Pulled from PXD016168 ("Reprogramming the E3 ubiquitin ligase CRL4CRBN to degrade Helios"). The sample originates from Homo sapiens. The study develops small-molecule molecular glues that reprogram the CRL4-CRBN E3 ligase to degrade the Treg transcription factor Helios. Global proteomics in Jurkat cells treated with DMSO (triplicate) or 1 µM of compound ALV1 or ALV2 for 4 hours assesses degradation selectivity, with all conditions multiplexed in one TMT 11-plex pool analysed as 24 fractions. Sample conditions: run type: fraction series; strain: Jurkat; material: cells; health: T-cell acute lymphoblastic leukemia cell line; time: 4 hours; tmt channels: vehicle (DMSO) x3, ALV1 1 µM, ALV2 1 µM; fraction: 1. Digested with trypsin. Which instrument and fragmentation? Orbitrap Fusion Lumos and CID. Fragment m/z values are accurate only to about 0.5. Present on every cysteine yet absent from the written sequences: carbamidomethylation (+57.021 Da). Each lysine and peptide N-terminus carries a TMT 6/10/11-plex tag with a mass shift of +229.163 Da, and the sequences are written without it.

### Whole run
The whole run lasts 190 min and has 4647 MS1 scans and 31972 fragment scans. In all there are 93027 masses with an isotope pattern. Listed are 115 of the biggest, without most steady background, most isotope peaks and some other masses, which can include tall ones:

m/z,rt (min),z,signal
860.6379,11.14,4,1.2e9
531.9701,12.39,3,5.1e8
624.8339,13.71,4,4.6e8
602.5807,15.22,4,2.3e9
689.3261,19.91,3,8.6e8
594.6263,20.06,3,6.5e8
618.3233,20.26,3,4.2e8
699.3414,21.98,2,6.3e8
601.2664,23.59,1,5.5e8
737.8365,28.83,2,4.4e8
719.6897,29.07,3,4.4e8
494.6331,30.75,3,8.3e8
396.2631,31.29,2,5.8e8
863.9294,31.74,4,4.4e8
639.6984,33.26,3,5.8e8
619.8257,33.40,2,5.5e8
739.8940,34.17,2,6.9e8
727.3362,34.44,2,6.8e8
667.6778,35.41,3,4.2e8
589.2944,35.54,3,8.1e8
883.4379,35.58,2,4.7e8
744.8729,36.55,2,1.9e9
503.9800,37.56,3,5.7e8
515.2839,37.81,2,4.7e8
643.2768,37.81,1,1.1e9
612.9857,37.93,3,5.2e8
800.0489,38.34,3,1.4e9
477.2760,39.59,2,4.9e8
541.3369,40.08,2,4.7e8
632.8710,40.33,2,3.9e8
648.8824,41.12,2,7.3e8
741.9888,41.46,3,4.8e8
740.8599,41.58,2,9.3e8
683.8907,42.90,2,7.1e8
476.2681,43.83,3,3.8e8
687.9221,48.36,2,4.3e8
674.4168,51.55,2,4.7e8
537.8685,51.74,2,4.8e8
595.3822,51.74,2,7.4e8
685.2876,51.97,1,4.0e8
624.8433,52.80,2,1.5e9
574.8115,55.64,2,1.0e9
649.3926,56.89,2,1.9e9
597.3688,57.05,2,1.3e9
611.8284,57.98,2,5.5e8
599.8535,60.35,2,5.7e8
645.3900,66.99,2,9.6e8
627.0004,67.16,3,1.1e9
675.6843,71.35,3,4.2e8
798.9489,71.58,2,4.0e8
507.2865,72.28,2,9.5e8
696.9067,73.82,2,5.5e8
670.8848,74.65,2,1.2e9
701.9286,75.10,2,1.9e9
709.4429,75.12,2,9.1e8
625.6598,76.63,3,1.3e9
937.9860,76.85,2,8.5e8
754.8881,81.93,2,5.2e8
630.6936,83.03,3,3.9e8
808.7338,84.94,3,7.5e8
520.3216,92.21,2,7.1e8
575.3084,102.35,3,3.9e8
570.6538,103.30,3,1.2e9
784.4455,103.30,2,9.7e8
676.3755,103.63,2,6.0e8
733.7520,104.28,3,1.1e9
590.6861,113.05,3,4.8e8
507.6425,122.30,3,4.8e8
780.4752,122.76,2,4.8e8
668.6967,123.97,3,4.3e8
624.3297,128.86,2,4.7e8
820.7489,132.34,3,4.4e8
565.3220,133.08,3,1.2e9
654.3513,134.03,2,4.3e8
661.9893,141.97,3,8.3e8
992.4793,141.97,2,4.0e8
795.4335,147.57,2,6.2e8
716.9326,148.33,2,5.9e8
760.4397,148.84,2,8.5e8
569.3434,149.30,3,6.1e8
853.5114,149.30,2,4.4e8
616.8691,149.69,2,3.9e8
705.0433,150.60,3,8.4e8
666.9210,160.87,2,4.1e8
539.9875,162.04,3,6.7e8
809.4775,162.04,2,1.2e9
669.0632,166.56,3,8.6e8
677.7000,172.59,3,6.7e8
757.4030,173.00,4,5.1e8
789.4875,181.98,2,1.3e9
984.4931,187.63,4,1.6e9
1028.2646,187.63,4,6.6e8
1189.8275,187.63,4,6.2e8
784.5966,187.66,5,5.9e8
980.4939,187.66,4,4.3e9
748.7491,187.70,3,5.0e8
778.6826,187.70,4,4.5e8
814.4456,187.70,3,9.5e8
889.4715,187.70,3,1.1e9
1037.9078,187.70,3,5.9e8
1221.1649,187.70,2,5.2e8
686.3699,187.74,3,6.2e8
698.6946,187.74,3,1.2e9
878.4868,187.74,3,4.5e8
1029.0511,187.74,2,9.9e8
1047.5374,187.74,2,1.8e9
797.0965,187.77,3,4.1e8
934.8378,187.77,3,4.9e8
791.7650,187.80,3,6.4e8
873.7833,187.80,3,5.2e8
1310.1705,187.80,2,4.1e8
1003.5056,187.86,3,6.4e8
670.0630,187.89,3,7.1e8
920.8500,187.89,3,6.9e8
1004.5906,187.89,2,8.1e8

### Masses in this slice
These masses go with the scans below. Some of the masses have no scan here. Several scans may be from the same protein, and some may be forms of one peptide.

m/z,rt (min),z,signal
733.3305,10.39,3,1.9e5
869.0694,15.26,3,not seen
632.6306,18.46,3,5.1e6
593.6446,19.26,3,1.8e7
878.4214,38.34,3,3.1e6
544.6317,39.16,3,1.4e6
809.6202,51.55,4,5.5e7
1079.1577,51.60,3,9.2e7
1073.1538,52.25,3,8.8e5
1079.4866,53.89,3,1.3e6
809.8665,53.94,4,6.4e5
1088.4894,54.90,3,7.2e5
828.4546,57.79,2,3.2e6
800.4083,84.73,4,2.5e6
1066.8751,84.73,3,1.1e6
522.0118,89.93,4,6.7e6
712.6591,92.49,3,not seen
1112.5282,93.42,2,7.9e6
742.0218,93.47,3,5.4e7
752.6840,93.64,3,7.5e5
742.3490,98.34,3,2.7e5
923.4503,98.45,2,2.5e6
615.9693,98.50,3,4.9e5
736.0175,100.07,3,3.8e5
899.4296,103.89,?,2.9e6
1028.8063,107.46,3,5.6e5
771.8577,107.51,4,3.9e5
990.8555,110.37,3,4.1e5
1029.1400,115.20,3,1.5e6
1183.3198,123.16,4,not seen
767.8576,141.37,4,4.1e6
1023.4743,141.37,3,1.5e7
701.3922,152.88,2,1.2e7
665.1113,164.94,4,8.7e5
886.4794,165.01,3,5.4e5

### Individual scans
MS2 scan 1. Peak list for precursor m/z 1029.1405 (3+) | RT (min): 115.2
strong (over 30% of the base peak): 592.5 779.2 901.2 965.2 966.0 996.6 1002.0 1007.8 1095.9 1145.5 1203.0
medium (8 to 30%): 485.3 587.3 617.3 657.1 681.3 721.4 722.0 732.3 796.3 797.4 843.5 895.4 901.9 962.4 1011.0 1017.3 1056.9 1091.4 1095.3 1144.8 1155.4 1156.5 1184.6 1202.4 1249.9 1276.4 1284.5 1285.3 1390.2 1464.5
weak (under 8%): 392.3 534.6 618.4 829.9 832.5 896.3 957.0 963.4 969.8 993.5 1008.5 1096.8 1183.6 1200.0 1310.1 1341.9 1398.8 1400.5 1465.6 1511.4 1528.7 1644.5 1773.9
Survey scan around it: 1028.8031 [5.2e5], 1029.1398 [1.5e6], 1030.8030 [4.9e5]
Match: KPVWVDEEDEDEEMVDM[+15.9949]MNNR isolated at M+1
Est. probability: 0.50
Other contenders: KPVWVDEEDEDEEMVDMM[+15.9949]NNR isolated at M+1 (0.50)
The site of the modification is ambiguous.
Peak identities (best match): {"779.2": "b9++", "901.2": "b11++", "1095.9": "b14++", "592.5": "b6++", "1145.5": "b15++", "1203.0": "b16++", "965.2": "b12++", "796.3": "y6", "843.5": "b10++", "587.3": "b1", "485.3": "b4++", "681.3": "y5", "895.4": "y7", "721.4": "b8++", "1155.4": "y9", "1284.5": "y10", "657.1": "b7++", "1276.4": "b17++", "1285.3": "y10 13C", "1156.5": "y9 13C", "797.4": "y6 13C", "1249.9": "y20++", "1341.9": "b18++", "392.3": "b3++", "1183.6": "b6", "896.3": "y7 13C", "969.8": "b4", "1398.8": "b19++", "1528.7": "y12"}

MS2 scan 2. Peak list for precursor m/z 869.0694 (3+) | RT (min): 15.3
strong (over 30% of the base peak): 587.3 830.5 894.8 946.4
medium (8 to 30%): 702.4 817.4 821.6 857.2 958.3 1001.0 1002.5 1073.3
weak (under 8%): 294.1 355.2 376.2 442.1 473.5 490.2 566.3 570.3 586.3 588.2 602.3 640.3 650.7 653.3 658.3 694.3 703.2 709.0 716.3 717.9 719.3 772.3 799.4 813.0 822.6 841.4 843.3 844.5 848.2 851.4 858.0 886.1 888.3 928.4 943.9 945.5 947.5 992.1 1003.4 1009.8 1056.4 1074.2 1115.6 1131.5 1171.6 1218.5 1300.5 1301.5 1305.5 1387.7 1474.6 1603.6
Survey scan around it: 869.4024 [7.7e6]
Match: NEENTEPGAESSENADDPNK
Est. probability: 0.99
Peak identities: {"946.4": "b6", "830.5": "y14++", "587.3": "y3", "894.8": "b15++ or y15++", "817.4": "y5 or b5", "821.6": "y14-H2O++", "702.4": "y4", "1002.5": "y7", "1001.0": "b17-H2O++", "1300.5": "b10", "888.3": "y6", "947.5": "b6 13C", "653.3": "y10++", "1171.6": "b9", "945.5": "y16++", "1009.8": "b17++", "1603.6": "b13", "376.2": "y1", "716.3": "b4", "1305.5": "y10", "588.2": "y3 13C", "1115.6": "b19++", "1387.7": "b11", "928.4": "b6-H2O", "294.1": "y3++", "650.7": "b10++", "570.3": "y3-NH3", "1218.5": "y9", "717.9": "y11++", "1474.6": "b12", "694.3": "b11++", "1301.5": "b10 13C", "602.3": "b3", "1003.4": "y7 13C", "703.2": "y4 13C"}

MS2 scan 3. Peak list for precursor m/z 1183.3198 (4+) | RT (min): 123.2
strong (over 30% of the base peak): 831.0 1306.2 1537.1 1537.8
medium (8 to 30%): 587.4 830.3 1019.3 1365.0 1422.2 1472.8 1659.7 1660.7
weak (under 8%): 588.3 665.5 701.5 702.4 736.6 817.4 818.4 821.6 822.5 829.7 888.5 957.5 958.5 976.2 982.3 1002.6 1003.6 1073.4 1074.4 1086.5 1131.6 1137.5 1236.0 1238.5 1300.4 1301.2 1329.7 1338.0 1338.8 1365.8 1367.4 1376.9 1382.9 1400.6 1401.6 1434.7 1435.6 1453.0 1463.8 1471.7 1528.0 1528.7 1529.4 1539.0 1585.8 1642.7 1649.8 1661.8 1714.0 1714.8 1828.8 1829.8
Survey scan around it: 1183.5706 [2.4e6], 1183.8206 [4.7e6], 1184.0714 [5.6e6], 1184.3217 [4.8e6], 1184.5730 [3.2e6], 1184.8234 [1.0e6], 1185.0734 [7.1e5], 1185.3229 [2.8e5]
Against scan 2, this peptide measures about 2125.06 Da heavier. The peaks in common include scan 2's y3, y4, y6 and y14++.
Match: IEELDQENEAALENGIKNEENTEPGAESSENADDPNK
Est. probability: 0.99
Peak identities: {"830.3": "y14++", "587.4": "y3", "1659.7": "y14", "1660.7": "y14 13C", "817.4": "y5", "702.4": "y4", "588.3": "y3 13C", "1400.6": "b10", "888.5": "y6", "818.4": "y5 13C", "1401.6": "b10 13C", "1435.6": "y11 13C", "1434.7": "y11", "1642.7": "y14-NH3", "1086.5": "b7", "957.5": "b6", "1329.7": "b9"}

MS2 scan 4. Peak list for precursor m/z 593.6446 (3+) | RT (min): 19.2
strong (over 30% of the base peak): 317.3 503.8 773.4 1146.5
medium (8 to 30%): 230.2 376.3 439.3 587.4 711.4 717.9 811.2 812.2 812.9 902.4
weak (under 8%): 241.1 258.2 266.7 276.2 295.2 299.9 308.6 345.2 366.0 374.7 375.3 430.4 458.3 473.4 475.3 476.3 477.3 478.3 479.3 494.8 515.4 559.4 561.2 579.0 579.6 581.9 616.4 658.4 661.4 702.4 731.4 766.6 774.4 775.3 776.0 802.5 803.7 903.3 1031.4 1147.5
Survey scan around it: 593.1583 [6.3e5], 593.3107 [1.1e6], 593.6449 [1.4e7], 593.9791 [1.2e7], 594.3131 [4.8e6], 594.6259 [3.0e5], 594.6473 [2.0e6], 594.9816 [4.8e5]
Match: DLEADEEDTRK
Est. probability: 0.99
Peak identities: {"317.3": "a1 or y3++", "503.8": "y6++", "773.4": "b5", "1146.5": "b8", "439.3": "y5++", "376.3": "y1", "902.4": "b6", "717.9": "y10++", "587.4": "b3", "1147.5": "b8 13C", "494.8": "y6-H2O++", "345.2": "b1", "1031.4": "b7", "774.4": "b5 13C", "658.4": "b4", "515.4": "y2-NH3", "731.4": "y4-NH3", "702.4": "b10++", "616.4": "y3-NH3", "458.3": "b2", "661.4": "y9++", "561.2": "y7++", "903.3": "b6 13C"}

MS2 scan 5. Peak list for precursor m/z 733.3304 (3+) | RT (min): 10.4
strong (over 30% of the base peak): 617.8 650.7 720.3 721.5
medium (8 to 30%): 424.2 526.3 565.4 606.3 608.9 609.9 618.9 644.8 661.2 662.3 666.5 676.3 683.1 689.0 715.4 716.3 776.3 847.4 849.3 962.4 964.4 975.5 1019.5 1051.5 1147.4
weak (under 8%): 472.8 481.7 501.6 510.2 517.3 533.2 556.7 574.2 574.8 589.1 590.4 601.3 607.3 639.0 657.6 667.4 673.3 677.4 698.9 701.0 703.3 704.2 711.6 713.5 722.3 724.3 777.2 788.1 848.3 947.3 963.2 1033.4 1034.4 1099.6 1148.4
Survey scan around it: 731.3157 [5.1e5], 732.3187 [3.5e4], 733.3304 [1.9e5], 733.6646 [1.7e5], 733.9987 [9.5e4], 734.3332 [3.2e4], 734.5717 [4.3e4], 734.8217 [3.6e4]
Match: DTSENADGQSDENKDD
Est. probability: 0.99
Peak identities: {"617.8": "b10++", "720.3": "y4", "847.4": "b6", "1051.5": "y7", "964.4": "y6", "962.4": "b7", "526.3": "y7++", "975.5": "b14++", "606.3": "y3", "1147.4": "b9", "676.3": "y10++", "608.9": "b10-H2O++", "662.3": "b4", "776.3": "b5", "849.3": "y5", "565.4": "b9-H2O++", "424.2": "b6++", "1019.5": "b8", "590.4": "y8++", "510.2": "b8++", "1034.4": "y7-NH3", "533.2": "b3", "607.3": "y3 13C", "848.3": "b6 13C", "1148.4": "b9 13C", "777.2": "b5 13C"}

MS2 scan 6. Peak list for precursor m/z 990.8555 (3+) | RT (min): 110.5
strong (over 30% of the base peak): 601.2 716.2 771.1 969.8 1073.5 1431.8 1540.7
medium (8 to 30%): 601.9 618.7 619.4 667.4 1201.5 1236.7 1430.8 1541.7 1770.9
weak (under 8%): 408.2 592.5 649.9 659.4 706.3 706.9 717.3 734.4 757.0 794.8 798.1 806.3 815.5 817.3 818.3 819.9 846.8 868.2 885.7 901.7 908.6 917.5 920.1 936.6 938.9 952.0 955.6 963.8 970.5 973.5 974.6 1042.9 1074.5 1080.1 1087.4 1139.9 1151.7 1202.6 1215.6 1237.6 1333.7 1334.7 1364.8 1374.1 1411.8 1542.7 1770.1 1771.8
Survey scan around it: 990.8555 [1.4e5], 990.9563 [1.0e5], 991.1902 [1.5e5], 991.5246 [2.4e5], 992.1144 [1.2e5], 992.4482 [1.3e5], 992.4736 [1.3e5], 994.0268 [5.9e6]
Match: REGAGDAEADPLEPPPPQQQLGLSLR
Est. probability: 0.90
Peak identities: {"716.2": "y13++", "771.1": "b13++", "601.2": "b10++", "1540.7": "b13", "1541.7": "b13 13C", "1430.8": "y13", "618.7": "y11++", "667.4": "y12++", "1201.5": "b10", "1236.7": "y11", "706.3": "b12++", "1237.6": "y11 13C", "1770.1": "y16", "408.2": "b6++", "1202.6": "b10 13C", "1411.8": "b12", "815.5": "b6", "885.7": "y16++", "649.9": "b11++", "1042.9": "y19++"}

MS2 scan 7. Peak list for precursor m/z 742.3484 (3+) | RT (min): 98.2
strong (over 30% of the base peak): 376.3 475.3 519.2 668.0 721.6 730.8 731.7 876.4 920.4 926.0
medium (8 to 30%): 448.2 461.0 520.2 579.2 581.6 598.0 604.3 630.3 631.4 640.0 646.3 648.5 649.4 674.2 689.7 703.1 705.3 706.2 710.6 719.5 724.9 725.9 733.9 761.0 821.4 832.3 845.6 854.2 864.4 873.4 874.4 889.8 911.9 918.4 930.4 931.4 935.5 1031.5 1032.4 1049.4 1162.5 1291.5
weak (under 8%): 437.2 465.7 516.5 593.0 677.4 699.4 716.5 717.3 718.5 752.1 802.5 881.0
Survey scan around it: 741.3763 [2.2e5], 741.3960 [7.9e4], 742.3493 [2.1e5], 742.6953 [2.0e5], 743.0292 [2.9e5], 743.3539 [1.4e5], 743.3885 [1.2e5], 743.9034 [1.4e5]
Match: DDGISFSN[+0.9840]QTGPAWAGSER
Est. probability: 0.75
Other contenders: DDGISFSNQ[+0.9840]TGPAWAGSER (0.15)
The site of the modification is ambiguous.
Peak identities (best match): {"519.2": "y5", "668.0": "b11-H2O++", "648.5": "b10++", "598.0": "b9++", "1049.4": "b8-NH3", "873.4": "y8", "930.4": "y9", "448.2": "y4", "630.3": "b4", "874.4": "y8 13C", "705.3": "y6", "761.0": "b13++", "520.2": "y5 13C", "864.4": "b6", "631.4": "b4 13C", "1031.5": "y10", "706.2": "y6 13C", "918.4": "b16++", "716.5": "b12-H2O++", "516.5": "y10++", "465.7": "y9++", "752.1": "b13-H2O++", "699.4": "b5-H2O", "437.2": "y8++"}

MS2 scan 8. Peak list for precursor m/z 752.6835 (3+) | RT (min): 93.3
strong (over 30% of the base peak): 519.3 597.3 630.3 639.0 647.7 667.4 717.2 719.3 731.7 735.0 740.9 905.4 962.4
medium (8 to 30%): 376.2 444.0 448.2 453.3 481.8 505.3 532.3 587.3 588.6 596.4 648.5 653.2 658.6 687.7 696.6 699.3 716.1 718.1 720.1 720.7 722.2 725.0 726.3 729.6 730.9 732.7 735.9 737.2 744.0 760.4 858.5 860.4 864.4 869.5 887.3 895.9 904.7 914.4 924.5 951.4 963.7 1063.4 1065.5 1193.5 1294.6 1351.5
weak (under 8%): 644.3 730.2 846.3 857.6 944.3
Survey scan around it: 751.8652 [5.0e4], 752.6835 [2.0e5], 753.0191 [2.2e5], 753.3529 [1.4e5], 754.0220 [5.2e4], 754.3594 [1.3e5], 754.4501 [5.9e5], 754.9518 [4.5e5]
Match: DDGISFSNQTGPAW[+31.9898]AGSER
Est. probability: 0.90
Peak identities: {"719.3": "y6-H2O", "647.7": "b10++", "962.4": "y9", "667.4": "b11-H2O++", "630.3": "b4", "905.4": "y8", "597.3": "b9++", "639.0": "b10-H2O++", "519.3": "y5", "717.2": "b5", "1063.4": "y10", "760.4": "b13++", "737.2": "y6", "481.8": "y9++", "448.2": "y4", "864.4": "b6", "860.4": "b14-H2O++", "895.9": "b15-H2O++", "725.0": "b12++", "532.3": "y10++", "1294.6": "b10", "1065.5": "b8", "720.1": "y6-H2O 13C", "453.3": "y8++", "1351.5": "b11", "951.4": "b7", "587.3": "y11-H2O++", "718.1": "b5 13C", "699.3": "b5-H2O", "1193.5": "b9", "596.4": "y11++", "869.5": "b14++", "887.3": "y8-H2O", "924.5": "b16-H2O++", "653.2": "y12++", "644.3": "y12-H2O++", "944.3": "y9-H2O", "846.3": "b6-H2O"}

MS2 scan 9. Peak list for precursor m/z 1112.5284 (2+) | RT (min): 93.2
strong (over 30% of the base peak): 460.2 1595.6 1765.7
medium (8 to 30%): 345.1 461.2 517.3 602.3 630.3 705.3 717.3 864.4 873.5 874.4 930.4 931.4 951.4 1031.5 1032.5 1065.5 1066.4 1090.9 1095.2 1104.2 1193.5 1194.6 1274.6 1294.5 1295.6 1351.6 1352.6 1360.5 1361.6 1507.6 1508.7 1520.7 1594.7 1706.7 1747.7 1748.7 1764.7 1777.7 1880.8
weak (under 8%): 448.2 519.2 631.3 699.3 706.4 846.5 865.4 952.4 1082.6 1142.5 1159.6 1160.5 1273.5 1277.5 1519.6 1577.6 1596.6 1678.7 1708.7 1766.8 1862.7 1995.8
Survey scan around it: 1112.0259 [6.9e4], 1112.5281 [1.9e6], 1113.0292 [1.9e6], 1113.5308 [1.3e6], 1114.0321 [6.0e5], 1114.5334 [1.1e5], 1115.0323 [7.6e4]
Relative to scan 8, the neutral mass is about 31.99 Da lighter. The peaks in common include scan 8's b6, b7, b8, b9, b10, b11, y4 and y5. Shifted by that mass: scan 8's y6 to 705.3, y8 to 873.5, y9 to 930.4, y10 to 1031.5.
Match: DDGISFSNQTGPAWAGSER
Est. probability: 0.99
Peak identities: {"460.2": "b2", "930.4": "y9", "1764.7": "y17", "630.3": "b4", "1360.5": "y13", "1594.7": "y15", "873.5": "y8", "602.3": "a4", "1031.5": "y10", "1193.5": "b9", "1065.5": "b8", "517.3": "b3", "461.2": "b2 13C", "1351.6": "b11", "1748.7": "y17-NH3 13C", "717.3": "b5", "1294.5": "b10", "705.3": "y6", "951.4": "b7", "345.1": "b1", "1747.7": "y17-NH3", "874.4": "y8 13C", "1507.6": "y14", "864.4": "b6", "699.3": "b5-H2O", "1273.5": "y12", "448.2": "y4", "1519.6": "b13", "519.2": "y5", "1159.6": "y11", "1142.5": "y11-NH3", "846.5": "b6-H2O", "1577.6": "y15-NH3", "631.3": "b4 13C", "1862.7": "y18-NH3", "1277.5": "b10-NH3", "952.4": "b7 13C", "706.4": "y6 13C"}

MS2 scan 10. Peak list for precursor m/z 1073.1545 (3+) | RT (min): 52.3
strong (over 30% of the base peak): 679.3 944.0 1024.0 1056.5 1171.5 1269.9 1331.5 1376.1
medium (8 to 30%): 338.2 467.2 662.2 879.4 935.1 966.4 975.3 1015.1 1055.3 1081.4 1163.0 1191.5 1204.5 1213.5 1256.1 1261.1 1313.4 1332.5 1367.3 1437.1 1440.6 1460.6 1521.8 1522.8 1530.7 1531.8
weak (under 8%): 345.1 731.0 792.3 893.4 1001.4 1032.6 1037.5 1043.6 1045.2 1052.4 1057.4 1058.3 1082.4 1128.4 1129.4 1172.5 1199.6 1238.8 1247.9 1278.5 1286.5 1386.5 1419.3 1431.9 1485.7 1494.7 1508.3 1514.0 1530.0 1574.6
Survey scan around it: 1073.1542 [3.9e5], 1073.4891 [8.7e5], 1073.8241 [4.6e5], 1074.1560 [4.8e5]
Match: DTSENAD[-18.0106]GQSDENKDDYTIPDEYR
Est. probability: 0.30
Other contenders: DTSENADGQS[-18.0106]DENKDDYTIPDEYR (0.25); DTSENADGQSD[-18.0106]ENKDDYTIPDEYR (0.10); another sequence or form (0.35)
The site of the modification is ambiguous.
Peak identities (best match): {"1024.0": "b15++", "1269.9": "b19++", "1376.1": "b21++", "944.0": "y13++", "1056.5": "y8", "1331.5": "b11", "1171.5": "y9", "679.3": "y5", "1261.1": "b19-H2O++", "1440.6": "b22++", "1213.5": "b18++", "1204.5": "b18-H2O++", "1081.4": "b16++", "467.2": "y3", "1015.1": "b15-H2O++", "1437.1": "y23++", "879.4": "y12++", "935.1": "y13-H2O++", "1163.0": "b17++", "1367.3": "b21-H2O++", "662.2": "b4", "338.2": "y2", "1313.4": "b11-H2O", "1332.5": "b11 13C", "966.4": "b14++", "1460.6": "b12", "1278.5": "y20++", "792.3": "y6", "1001.4": "b8", "893.4": "y7", "1286.5": "y10", "1057.4": "y8 13C", "1045.2": "y15++", "1172.5": "y9 13C", "1129.4": "b9", "1574.6": "b13", "345.1": "b1", "1386.5": "y22++", "731.0": "b12++"}

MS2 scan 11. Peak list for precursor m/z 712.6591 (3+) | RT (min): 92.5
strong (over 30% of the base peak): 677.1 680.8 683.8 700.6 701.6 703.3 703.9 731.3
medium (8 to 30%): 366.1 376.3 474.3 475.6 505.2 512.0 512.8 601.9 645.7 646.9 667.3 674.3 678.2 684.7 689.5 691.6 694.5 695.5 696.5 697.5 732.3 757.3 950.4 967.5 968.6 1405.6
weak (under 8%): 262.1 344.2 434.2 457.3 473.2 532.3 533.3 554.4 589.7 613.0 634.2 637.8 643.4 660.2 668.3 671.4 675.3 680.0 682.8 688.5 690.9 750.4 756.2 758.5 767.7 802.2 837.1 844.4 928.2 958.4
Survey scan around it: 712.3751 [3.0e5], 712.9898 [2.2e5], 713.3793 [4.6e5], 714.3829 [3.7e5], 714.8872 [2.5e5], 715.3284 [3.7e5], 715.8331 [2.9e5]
Match: ADEEEM[+15.9949]LDNLPEAGDSR
Est. probability: 0.99
Peak identities: {"731.3": "y7", "703.3": "b10++", "694.5": "b10-H2O++", "646.9": "b9++", "732.3": "y7 13C", "505.2": "y5", "667.3": "y12++", "1405.6": "b10", "366.1": "y7++", "950.4": "b6", "674.3": "b4", "634.2": "y6", "958.4": "y9", "434.2": "y4", "844.4": "y8", "637.8": "b9-H2O++", "262.1": "y2", "589.7": "b8++"}

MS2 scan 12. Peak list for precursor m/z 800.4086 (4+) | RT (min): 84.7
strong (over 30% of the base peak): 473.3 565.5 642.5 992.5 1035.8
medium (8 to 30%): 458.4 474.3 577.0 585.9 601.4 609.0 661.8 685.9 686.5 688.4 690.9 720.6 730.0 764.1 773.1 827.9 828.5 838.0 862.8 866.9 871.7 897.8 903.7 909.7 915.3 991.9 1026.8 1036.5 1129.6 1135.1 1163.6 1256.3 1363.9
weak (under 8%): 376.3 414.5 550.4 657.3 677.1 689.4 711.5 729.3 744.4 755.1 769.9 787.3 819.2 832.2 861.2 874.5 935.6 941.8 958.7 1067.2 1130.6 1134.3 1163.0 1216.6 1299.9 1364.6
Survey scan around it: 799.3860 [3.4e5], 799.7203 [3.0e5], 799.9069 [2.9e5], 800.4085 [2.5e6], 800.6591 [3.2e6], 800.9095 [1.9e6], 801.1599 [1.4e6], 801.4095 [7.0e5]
Match: SHSESASPSALSSSPNNLSPTGWSQPK
Est. probability: 0.99
Peak identities: {"473.3": "y2", "1035.8": "b19++", "642.5": "b11++", "565.5": "y8++", "764.1": "b14-H2O++", "773.1": "b14++", "688.4": "y4", "474.3": "y2 13C", "991.9": "b18++", "1256.3": "b23++ or y23-H2O++", "585.9": "b10++", "685.9": "b12++", "1363.9": "b25++", "915.3": "b7 or y15++", "609.0": "y9++", "1129.6": "y8", "458.4": "b7++", "871.7": "y14++", "601.4": "y3", "827.9": "y13++", "376.3": "y1", "958.7": "y16++", "1130.6": "y8 13C", "1163.0": "b22++", "550.4": "b9++", "935.6": "b17++", "1216.6": "y9", "874.5": "y5", "689.4": "y4 13C", "1299.9": "b24++"}

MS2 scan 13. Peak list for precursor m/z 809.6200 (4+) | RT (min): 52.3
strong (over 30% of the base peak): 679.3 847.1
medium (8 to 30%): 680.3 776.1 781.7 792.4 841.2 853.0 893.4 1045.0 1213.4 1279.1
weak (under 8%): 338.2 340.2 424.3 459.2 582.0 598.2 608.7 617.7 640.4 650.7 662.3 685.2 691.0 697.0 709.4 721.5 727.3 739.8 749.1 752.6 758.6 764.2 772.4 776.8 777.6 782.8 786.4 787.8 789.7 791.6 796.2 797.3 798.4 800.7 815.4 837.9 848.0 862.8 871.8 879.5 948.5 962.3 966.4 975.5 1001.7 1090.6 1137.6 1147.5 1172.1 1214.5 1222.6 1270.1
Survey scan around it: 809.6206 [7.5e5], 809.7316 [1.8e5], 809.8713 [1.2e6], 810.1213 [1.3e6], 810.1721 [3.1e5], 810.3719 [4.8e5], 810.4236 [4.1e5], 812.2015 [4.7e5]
Compared with scan 5, this peptide measures about 1037.48 Da heavier. Shared peaks include scan 5's b6, b7, b9 and b14++. Shifted by that mass, divided by the ion's charge: that scan's y7++ to 1045.0 (y15++ here).
Match: DTSENADGQSDENKDDYTIPDEYR
Est. probability: 0.99
Peak identities: {"847.1": "b6", "679.3": "y5", "1279.1": "b19++", "1213.4": "b18-H2O++", "853.0": "y20-H2O+++ or y20-NH3+++", "680.3": "y5 13C", "792.4": "y6", "1045.0": "y15++", "893.4": "y7", "1090.6": "b16++", "962.3": "b7", "848.0": "b6 13C", "975.5": "b14++", "879.5": "y12++", "1172.1": "b17++", "338.2": "y2", "1147.5": "b9", "1137.6": "y17++"}

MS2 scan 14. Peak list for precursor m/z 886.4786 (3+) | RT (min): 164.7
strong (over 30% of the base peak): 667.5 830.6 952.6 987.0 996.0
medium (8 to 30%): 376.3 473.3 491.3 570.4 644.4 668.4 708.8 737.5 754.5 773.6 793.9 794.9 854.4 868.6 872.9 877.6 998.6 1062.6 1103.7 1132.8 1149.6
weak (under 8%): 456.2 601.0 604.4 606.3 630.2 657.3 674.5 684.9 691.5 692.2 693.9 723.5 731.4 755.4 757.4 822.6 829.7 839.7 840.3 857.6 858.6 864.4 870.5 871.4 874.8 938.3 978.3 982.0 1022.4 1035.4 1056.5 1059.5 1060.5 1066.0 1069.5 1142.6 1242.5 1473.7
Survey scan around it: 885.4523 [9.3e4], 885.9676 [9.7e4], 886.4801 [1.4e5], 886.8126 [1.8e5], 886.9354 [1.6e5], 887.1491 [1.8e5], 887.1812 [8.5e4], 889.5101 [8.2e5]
Match: AAVGVSMAHFSVSDALMSPPPK
Est. probability: 0.99
Peak identities: {"996.0": "b18++", "667.5": "y4", "987.0": "b18-H2O++", "952.6": "b17++", "830.6": "b15++", "376.3": "y1", "754.5": "y5", "794.9": "b14++", "737.5": "b13++ or y5-NH3", "793.9": "y13-H2O++", "644.4": "b11++", "668.4": "y4 13C", "1132.8": "b21-H2O++", "570.4": "y3", "473.3": "y2", "998.6": "y7", "693.9": "b12++", "684.9": "b12-H2O++", "871.4": "y14++", "601.0": "b10++", "1473.7": "b13", "1069.5": "y8", "755.4": "y5 13C"}

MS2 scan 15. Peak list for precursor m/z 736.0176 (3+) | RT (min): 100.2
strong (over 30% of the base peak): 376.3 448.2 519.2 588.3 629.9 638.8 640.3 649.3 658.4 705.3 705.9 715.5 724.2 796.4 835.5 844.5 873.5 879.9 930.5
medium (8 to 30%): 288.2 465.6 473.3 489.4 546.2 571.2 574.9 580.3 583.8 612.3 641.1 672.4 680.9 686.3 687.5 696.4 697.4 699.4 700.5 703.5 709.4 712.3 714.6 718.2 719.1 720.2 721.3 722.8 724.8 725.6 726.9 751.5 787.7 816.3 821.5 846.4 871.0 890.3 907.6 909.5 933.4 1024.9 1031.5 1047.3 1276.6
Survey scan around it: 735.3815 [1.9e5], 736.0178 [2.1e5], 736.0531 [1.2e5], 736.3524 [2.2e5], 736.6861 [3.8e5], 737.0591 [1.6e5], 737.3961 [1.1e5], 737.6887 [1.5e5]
Match: D[-18.0106]DGISFSNQTGPAWAGSER
Est. probability: 0.35
Other contenders: DD[-18.0106]GISFSNQTGPAWAGSER (0.35); DDGIS[-18.0106]FSNQTGPAWAGSER (0.15); another sequence or form (0.15)
The site of the modification is ambiguous.
Peak identities (best match): {"638.8": "b10++", "930.5": "y9", "519.2": "y5", "658.4": "b11-H2O++", "873.5": "y8", "629.9": "b10-H2O++", "844.5": "b14++", "588.3": "b9++", "705.3": "y6", "448.2": "y4", "835.5": "b14-H2O++", "879.9": "b15++", "1031.5": "y10", "680.9": "y13++", "699.4": "b5", "751.5": "b13++", "846.4": "b6", "1276.6": "b10", "871.0": "b15-H2O++", "465.6": "y9++", "580.3": "y11++", "612.3": "b4", "1047.3": "b8", "933.4": "b7"}

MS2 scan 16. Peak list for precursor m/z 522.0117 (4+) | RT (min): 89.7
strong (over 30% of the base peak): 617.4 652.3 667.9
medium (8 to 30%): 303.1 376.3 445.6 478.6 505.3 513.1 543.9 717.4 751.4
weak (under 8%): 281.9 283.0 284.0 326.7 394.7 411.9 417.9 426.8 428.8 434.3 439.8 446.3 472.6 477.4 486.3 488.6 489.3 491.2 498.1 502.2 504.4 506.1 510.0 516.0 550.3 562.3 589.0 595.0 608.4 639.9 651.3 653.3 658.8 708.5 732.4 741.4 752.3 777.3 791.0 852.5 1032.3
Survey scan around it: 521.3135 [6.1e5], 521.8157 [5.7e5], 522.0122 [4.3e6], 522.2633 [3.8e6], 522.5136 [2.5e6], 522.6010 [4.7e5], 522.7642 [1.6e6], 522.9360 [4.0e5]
Match: no reliable match

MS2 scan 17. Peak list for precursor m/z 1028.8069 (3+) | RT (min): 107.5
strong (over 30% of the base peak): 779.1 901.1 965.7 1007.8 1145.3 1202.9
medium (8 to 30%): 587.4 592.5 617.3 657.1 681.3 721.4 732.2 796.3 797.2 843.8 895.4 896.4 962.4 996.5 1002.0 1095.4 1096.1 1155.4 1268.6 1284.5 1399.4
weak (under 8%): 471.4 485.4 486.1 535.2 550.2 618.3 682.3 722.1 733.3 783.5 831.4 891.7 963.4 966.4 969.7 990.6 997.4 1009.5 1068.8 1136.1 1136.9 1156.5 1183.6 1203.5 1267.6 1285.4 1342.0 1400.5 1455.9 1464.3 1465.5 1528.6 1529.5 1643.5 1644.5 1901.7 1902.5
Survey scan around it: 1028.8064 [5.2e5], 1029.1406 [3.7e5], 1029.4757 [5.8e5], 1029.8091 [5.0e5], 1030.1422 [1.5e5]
Match: KPVWVDEEDEDEEMVDMM[+15.9949]NNR
Est. probability: 0.85
Other contenders: KPVWVDEEDEDEEMVDM[+15.9949]MNNR (0.15)
The site of the modification is ambiguous.
Peak identities (best match): {"901.1": "b11++", "1145.3": "b15++", "1202.9": "b16++", "779.1": "b9++", "965.7": "b12++", "592.5": "b6++", "796.3": "y6", "843.8": "b10++", "657.1": "b7++", "1095.4": "b14++", "1268.6": "b17++", "587.4": "b1", "895.4": "y7", "681.3": "y5", "797.2": "y6 13C", "1284.5": "y10", "1155.4": "y9", "1399.4": "y11", "721.4": "b8++", "969.7": "b4", "1400.5": "y11 13C", "1068.8": "b5", "1156.5": "y9 13C", "1528.6": "y12", "783.5": "b3", "1902.5": "y15 13C", "1285.4": "y10 13C", "682.3": "y5 13C", "1183.6": "b6", "1644.5": "y13 13C", "1901.7": "y15", "550.2": "y4", "485.4": "b4++", "1643.5": "y13", "1529.5": "y12 13C", "1136.1": "b15-H2O++"}

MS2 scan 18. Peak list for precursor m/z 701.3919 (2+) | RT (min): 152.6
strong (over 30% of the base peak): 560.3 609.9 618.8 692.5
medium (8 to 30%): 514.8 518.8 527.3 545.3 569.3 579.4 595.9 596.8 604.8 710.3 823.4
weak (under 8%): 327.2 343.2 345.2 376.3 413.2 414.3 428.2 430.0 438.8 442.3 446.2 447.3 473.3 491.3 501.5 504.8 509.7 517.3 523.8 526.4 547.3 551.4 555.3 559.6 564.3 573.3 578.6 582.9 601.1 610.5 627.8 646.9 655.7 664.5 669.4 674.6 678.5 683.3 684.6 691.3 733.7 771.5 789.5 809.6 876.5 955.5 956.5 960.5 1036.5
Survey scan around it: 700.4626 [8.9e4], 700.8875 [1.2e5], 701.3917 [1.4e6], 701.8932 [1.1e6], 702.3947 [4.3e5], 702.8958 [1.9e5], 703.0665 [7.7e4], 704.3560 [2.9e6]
Match: LVHLPSCTVF
Est. probability: 0.99
Peak identities: {"609.9": "b9-H2O++", "560.3": "b8-H2O++", "618.8": "b9++", "579.4": "b3", "569.3": "b8++", "518.8": "b7++", "710.3": "y6", "823.4": "y7", "442.3": "b2", "664.5": "a4", "876.5": "b6", "343.2": "b1", "960.5": "y8", "551.4": "a3", "1036.5": "b7", "771.5": "b5-H2O", "789.5": "b5"}

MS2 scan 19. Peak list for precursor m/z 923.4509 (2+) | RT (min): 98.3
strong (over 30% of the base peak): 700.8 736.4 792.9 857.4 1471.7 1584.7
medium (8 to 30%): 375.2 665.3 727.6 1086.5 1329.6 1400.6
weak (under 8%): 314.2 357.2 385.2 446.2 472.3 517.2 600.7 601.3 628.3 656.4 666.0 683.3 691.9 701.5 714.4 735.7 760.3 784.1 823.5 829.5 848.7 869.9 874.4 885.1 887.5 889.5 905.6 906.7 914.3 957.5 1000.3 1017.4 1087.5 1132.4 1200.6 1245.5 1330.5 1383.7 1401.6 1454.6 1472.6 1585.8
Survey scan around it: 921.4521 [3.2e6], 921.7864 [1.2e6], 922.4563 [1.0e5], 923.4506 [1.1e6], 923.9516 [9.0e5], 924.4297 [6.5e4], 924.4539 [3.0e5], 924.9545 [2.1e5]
Relative to scan 3, this peptide measures about 2884.36 Da lighter. Shared peaks include that scan's b6, b7, b9 and b10.
Match: IEELDQENEAALEN
Est. probability: 0.99
Peak identities: {"1471.7": "b11", "1584.7": "b12", "1400.6": "b10", "1329.6": "b9", "1086.5": "b7", "375.2": "y3", "714.4": "b4", "1200.6": "b8", "957.5": "b6", "446.2": "y4", "517.2": "y5", "829.5": "b5", "1132.4": "y10", "760.3": "y7", "1472.6": "b11 13C", "889.5": "y8", "601.3": "b3", "1000.3": "y9-NH3", "1017.4": "y9", "1585.8": "b12 13C", "628.3": "y6-H2O", "1401.6": "b10 13C", "472.3": "b2", "1330.5": "b9 13C", "1087.5": "b7 13C", "1383.7": "b10-NH3"}

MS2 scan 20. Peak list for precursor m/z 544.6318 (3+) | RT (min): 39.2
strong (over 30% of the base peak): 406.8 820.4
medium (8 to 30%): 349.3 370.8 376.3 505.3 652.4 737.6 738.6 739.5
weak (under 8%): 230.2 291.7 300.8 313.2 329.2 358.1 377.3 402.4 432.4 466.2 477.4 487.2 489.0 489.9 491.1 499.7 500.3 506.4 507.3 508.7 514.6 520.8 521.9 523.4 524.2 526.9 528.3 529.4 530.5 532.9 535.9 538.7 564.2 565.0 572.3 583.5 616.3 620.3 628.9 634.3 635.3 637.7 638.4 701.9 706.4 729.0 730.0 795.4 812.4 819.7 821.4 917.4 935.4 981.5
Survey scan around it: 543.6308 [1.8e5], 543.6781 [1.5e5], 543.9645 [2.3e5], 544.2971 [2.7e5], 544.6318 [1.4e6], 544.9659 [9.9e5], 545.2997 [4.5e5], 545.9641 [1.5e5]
Match: VPRDDWEEK
Est. probability: 0.99
Peak identities: {"406.8": "b5++", "820.4": "y4", "505.3": "y2", "652.4": "y8++", "376.3": "y1", "349.3": "b4++", "628.9": "b8++", "821.4": "y4 13C", "634.3": "y3", "795.4": "b5-NH3", "329.2": "b1", "506.4": "y2 13C", "935.4": "y5", "616.3": "y3-H2O", "291.7": "b3++", "499.7": "b6++", "377.3": "y1 13C", "635.3": "y3 13C", "812.4": "b5"}

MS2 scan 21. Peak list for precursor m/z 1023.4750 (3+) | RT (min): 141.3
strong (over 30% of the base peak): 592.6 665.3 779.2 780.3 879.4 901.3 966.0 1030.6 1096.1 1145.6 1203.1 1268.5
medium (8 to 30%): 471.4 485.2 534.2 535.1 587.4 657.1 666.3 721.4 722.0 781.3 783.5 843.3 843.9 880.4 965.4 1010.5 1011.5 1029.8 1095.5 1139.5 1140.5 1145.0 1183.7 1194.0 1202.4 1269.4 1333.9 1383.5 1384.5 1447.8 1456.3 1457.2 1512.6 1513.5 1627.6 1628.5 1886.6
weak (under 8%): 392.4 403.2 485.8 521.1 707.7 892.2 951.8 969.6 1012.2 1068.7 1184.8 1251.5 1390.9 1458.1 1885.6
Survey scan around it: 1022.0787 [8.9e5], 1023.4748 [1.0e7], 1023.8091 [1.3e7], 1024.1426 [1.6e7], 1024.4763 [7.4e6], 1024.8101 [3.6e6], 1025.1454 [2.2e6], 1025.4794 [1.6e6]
Against scan 17, the neutral mass is about 16.00 Da lighter. Shared peaks include scan 17's b8++, b9++, b10++, b11++, b12++, b14++, b15++ and b16++. Moved by the same mass: that scan's y4 to 534.2, y5 to 665.3, y6 to 780.3, y7 to 879.4, y9 to 1139.5.
Match: KPVWVDEEDEDEEMVDMMNNR
Est. probability: 0.99
Peak identities: {"901.3": "b11++", "779.2": "b9++", "592.6": "b6++", "780.3": "y6", "665.3": "y5", "1268.5": "y10", "879.4": "y7", "587.4": "b1", "657.1": "b7++", "781.3": "y6 13C", "843.9": "b10++", "535.1": "b5++", "1139.5": "y9", "1269.4": "y10 13C", "1010.5": "y8", "965.4": "b12++", "1202.4": "b16++", "1095.5": "b14++", "1383.5": "y11", "1145.0": "b15++", "721.4": "b8++", "1513.5": "y12 13C", "1333.9": "b18++", "1512.6": "y12", "666.3": "y5 13C", "1384.5": "y11 13C", "1140.5": "y9 13C", "880.4": "y7 13C", "534.2": "y4", "1011.5": "y8 13C", "485.2": "b4++", "1029.8": "b13++", "1628.5": "y13 13C", "1183.7": "b6", "1447.8": "b20++", "1627.6": "y13", "783.5": "b3", "1390.9": "b19++", "1184.8": "b6 13C", "969.6": "b4", "392.4": "b3++", "1068.7": "b5", "403.2": "y3", "1251.5": "y10-NH3", "1885.6": "y15"}

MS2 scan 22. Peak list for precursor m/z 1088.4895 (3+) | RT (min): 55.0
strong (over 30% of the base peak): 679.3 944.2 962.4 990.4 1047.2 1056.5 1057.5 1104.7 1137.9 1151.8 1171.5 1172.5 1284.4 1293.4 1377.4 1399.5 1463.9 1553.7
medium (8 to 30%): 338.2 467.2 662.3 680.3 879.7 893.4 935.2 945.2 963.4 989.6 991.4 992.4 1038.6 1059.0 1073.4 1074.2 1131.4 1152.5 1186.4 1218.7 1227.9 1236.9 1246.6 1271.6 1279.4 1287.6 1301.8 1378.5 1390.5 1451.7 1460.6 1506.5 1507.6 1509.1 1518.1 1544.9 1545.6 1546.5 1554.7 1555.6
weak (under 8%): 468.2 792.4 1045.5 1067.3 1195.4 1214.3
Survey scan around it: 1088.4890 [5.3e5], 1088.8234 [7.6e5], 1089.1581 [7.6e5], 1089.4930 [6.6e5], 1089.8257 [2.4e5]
Relative to scan 13, this peptide measures about 28.00 Da heavier. Shared peaks include scan 13's b7, y2, y5, y6, y7 and y12++. Moved by the same mass, divided by the ion's charge: that scan's b14++ to 989.6, b16++ to 1104.7, b17++ to 1186.4, b19++ to 1293.4, y15++ to 1059.0.
Match: DTSENADGQS[+27.9949]DENKDDYTIPDEYR
Est. probability: 0.80
Other contenders: another sequence or form (0.20)
Peak identities: {"1151.8": "y17++", "1104.7": "b16++", "1047.2": "b15++", "962.4": "b7", "1056.5": "y8", "944.2": "y13++", "1399.5": "b21++", "1293.4": "b19++", "679.3": "y5", "1057.5": "y8 13C", "1171.5": "y9", "1463.9": "b22++", "1377.4": "b11", "1172.5": "y9 13C", "963.4": "b7 13C", "1378.5": "b11 13C", "467.2": "y3", "879.7": "y12++", "1236.9": "b18++", "1460.6": "y23++", "662.3": "b4", "1545.6": "b23++", "1059.0": "y15++", "680.3": "y5 13C", "893.4": "y7", "338.2": "y2", "1186.4": "b17++", "1506.5": "b12", "1301.8": "y20++", "1507.6": "b12 13C", "989.6": "b14++", "792.4": "y6", "468.2": "y3 13C"}

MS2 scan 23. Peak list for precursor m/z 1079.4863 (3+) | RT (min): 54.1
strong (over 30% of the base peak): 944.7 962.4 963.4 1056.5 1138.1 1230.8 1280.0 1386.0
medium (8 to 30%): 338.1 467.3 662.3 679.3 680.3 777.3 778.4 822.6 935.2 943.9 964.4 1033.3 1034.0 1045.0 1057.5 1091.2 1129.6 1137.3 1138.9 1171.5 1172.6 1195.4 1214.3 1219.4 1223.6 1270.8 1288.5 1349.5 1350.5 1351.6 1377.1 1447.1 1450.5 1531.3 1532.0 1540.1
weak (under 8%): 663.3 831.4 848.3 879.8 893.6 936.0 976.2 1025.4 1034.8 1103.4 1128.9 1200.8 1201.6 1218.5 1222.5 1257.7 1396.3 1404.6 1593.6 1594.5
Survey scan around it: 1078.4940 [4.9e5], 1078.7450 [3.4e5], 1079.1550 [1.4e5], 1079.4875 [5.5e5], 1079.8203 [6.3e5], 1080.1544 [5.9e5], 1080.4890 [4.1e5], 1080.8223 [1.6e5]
Compared with scan 13, the neutral mass is about 0.99 Da heavier. Shared peaks include scan 13's y2, y5, y7, y12++ and y15++.
Match: DTSEN[+0.9840]ADGQSDENKDDYTIPDEYR
Est. probability: 0.90
Peak identities: {"963.4": "b7", "1230.8": "y19++", "1056.5": "y8", "1386.0": "b21++", "1280.0": "b19++", "777.3": "b5", "1091.2": "b16++", "1171.5": "y9", "679.3": "y5", "1057.5": "y8 13C", "1450.5": "b22++", "964.4": "b7 13C", "822.6": "y11++", "1350.5": "b11", "467.3": "y3", "1033.3": "b15++", "778.4": "b5 13C", "1532.0": "b23++", "662.3": "b4", "1288.5": "y20++", "943.9": "y13++", "1447.1": "y23++", "680.3": "y5 13C", "1351.6": "b11 13C", "1045.0": "y15++", "338.1": "y2", "1195.4": "y18++", "1377.1": "b21-NH3++ or b21-H2O++", "848.3": "b6", "1396.3": "y22++", "1594.5": "b13 13C", "893.6": "y7", "879.8": "y12++", "976.2": "b14++", "1218.5": "b10-NH3", "1593.6": "b13", "831.4": "b6-NH3", "663.3": "b4 13C"}

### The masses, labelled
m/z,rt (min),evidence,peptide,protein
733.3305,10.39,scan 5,DTSENADGQSDENKDD,MATR3
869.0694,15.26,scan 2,NEENTEPGAESSENADDPNK,MATR3
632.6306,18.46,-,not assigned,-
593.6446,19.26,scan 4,DLEADEEDTRK,EIF2S2
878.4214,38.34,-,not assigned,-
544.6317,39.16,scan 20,VPRDDWEEK,MATR3
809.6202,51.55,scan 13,DTSENADGQSDENKDDYTIPDEYR,MATR3
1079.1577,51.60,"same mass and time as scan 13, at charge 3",DTSENADGQSDENKDDYTIPDEYR,MATR3
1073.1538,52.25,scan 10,DTSENAD[-18.0106]GQSDENKDDYTIPDEYR (only a guess),"MATR3, if the peptide is right"
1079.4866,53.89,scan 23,DTSEN[+0.9840]ADGQSDENKDDYTIPDEYR,MATR3
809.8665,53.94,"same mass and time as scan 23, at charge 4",DTSEN[+0.9840]ADGQSDENKDDYTIPDEYR,MATR3
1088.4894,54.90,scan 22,DTSENADGQS[+27.9949]DENKDDYTIPDEYR (uncertain),"MATR3, if the peptide is right"
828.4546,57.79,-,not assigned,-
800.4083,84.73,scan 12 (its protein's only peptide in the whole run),SHSESASPSALSSSPNNLSPTGWSQPK,RAF1 (rests on one peptide)
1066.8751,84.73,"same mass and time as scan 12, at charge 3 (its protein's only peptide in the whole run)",SHSESASPSALSSSPNNLSPTGWSQPK,RAF1 (rests on one peptide)
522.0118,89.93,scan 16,not assigned,-
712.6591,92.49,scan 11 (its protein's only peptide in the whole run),ADEEEM[+15.9949]LDNLPEAGDSR,UBE2T (rests on one peptide)
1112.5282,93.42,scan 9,DDGISFSNQTGPAWAGSER,EIF2S2
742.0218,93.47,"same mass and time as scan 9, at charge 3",DDGISFSNQTGPAWAGSER,EIF2S2
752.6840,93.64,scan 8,DDGISFSNQTGPAW[+31.9898]AGSER,EIF2S2
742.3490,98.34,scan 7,DDGISFSN[+0.9840]QTGPAWAGSER (site uncertain),EIF2S2
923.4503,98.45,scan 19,IEELDQENEAALEN,MATR3
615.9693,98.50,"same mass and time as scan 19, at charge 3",IEELDQENEAALEN,MATR3
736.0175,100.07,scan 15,D[-18.0106]DGISFSNQTGPAWAGSER (site uncertain),EIF2S2
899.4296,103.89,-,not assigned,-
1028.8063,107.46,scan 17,KPVWVDEEDEDEEMVDMM[+15.9949]NNR (site uncertain),UTP18
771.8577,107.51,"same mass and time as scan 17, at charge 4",KPVWVDEEDEDEEMVDMM[+15.9949]NNR (site uncertain),UTP18
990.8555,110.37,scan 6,REGAGDAEADPLEPPPPQQQLGLSLR,DIDO1
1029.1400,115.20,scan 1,KPVWVDEEDEDEEMVDM[+15.9949]MNNR isolated at M+1 (site uncertain),UTP18
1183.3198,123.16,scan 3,IEELDQENEAALENGIKNEENTEPGAESSENADDPNK,MATR3
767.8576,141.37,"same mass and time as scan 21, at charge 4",KPVWVDEEDEDEEMVDMMNNR,UTP18
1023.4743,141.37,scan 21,KPVWVDEEDEDEEMVDMMNNR,UTP18
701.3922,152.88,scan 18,LVHLPSCTVF,UTP18
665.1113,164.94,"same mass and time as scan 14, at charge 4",AAVGVSMAHFSVSDALMSPPPK,DIDO1
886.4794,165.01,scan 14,AAVGVSMAHFSVSDALMSPPPK,DIDO1

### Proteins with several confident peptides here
- Scans 1, 17, 18 and 21: 2 peptides of U3 small nucleolar RNA-associated protein 18 homolog (UTP18, Q9Y5J1). These scans cover residues 139-159 and 501-510 of its 556 residues.
- Scans 2, 3, 5, 13, 19, 20 and 23: 6 peptides of Matrin-3 (MATR3, P43243). These scans cover residues 173-181 and 720-780 of its 847 residues. Scans 10 and 22 may belong here too.
- Scans 4, 7, 8, 9 and 15: 2 peptides of Eukaryotic translation initiation factor 2 subunit 2 (EIF2S2, P20042). These scans cover residues 53-63 and 154-172 of its 333 residues.
- Scans 6 and 14: 2 peptides of Death-inducer obliterator 1 (DIDO1, Q9BTC0). These scans cover residues 37-62 and 1505-1526 of its 2240 residues.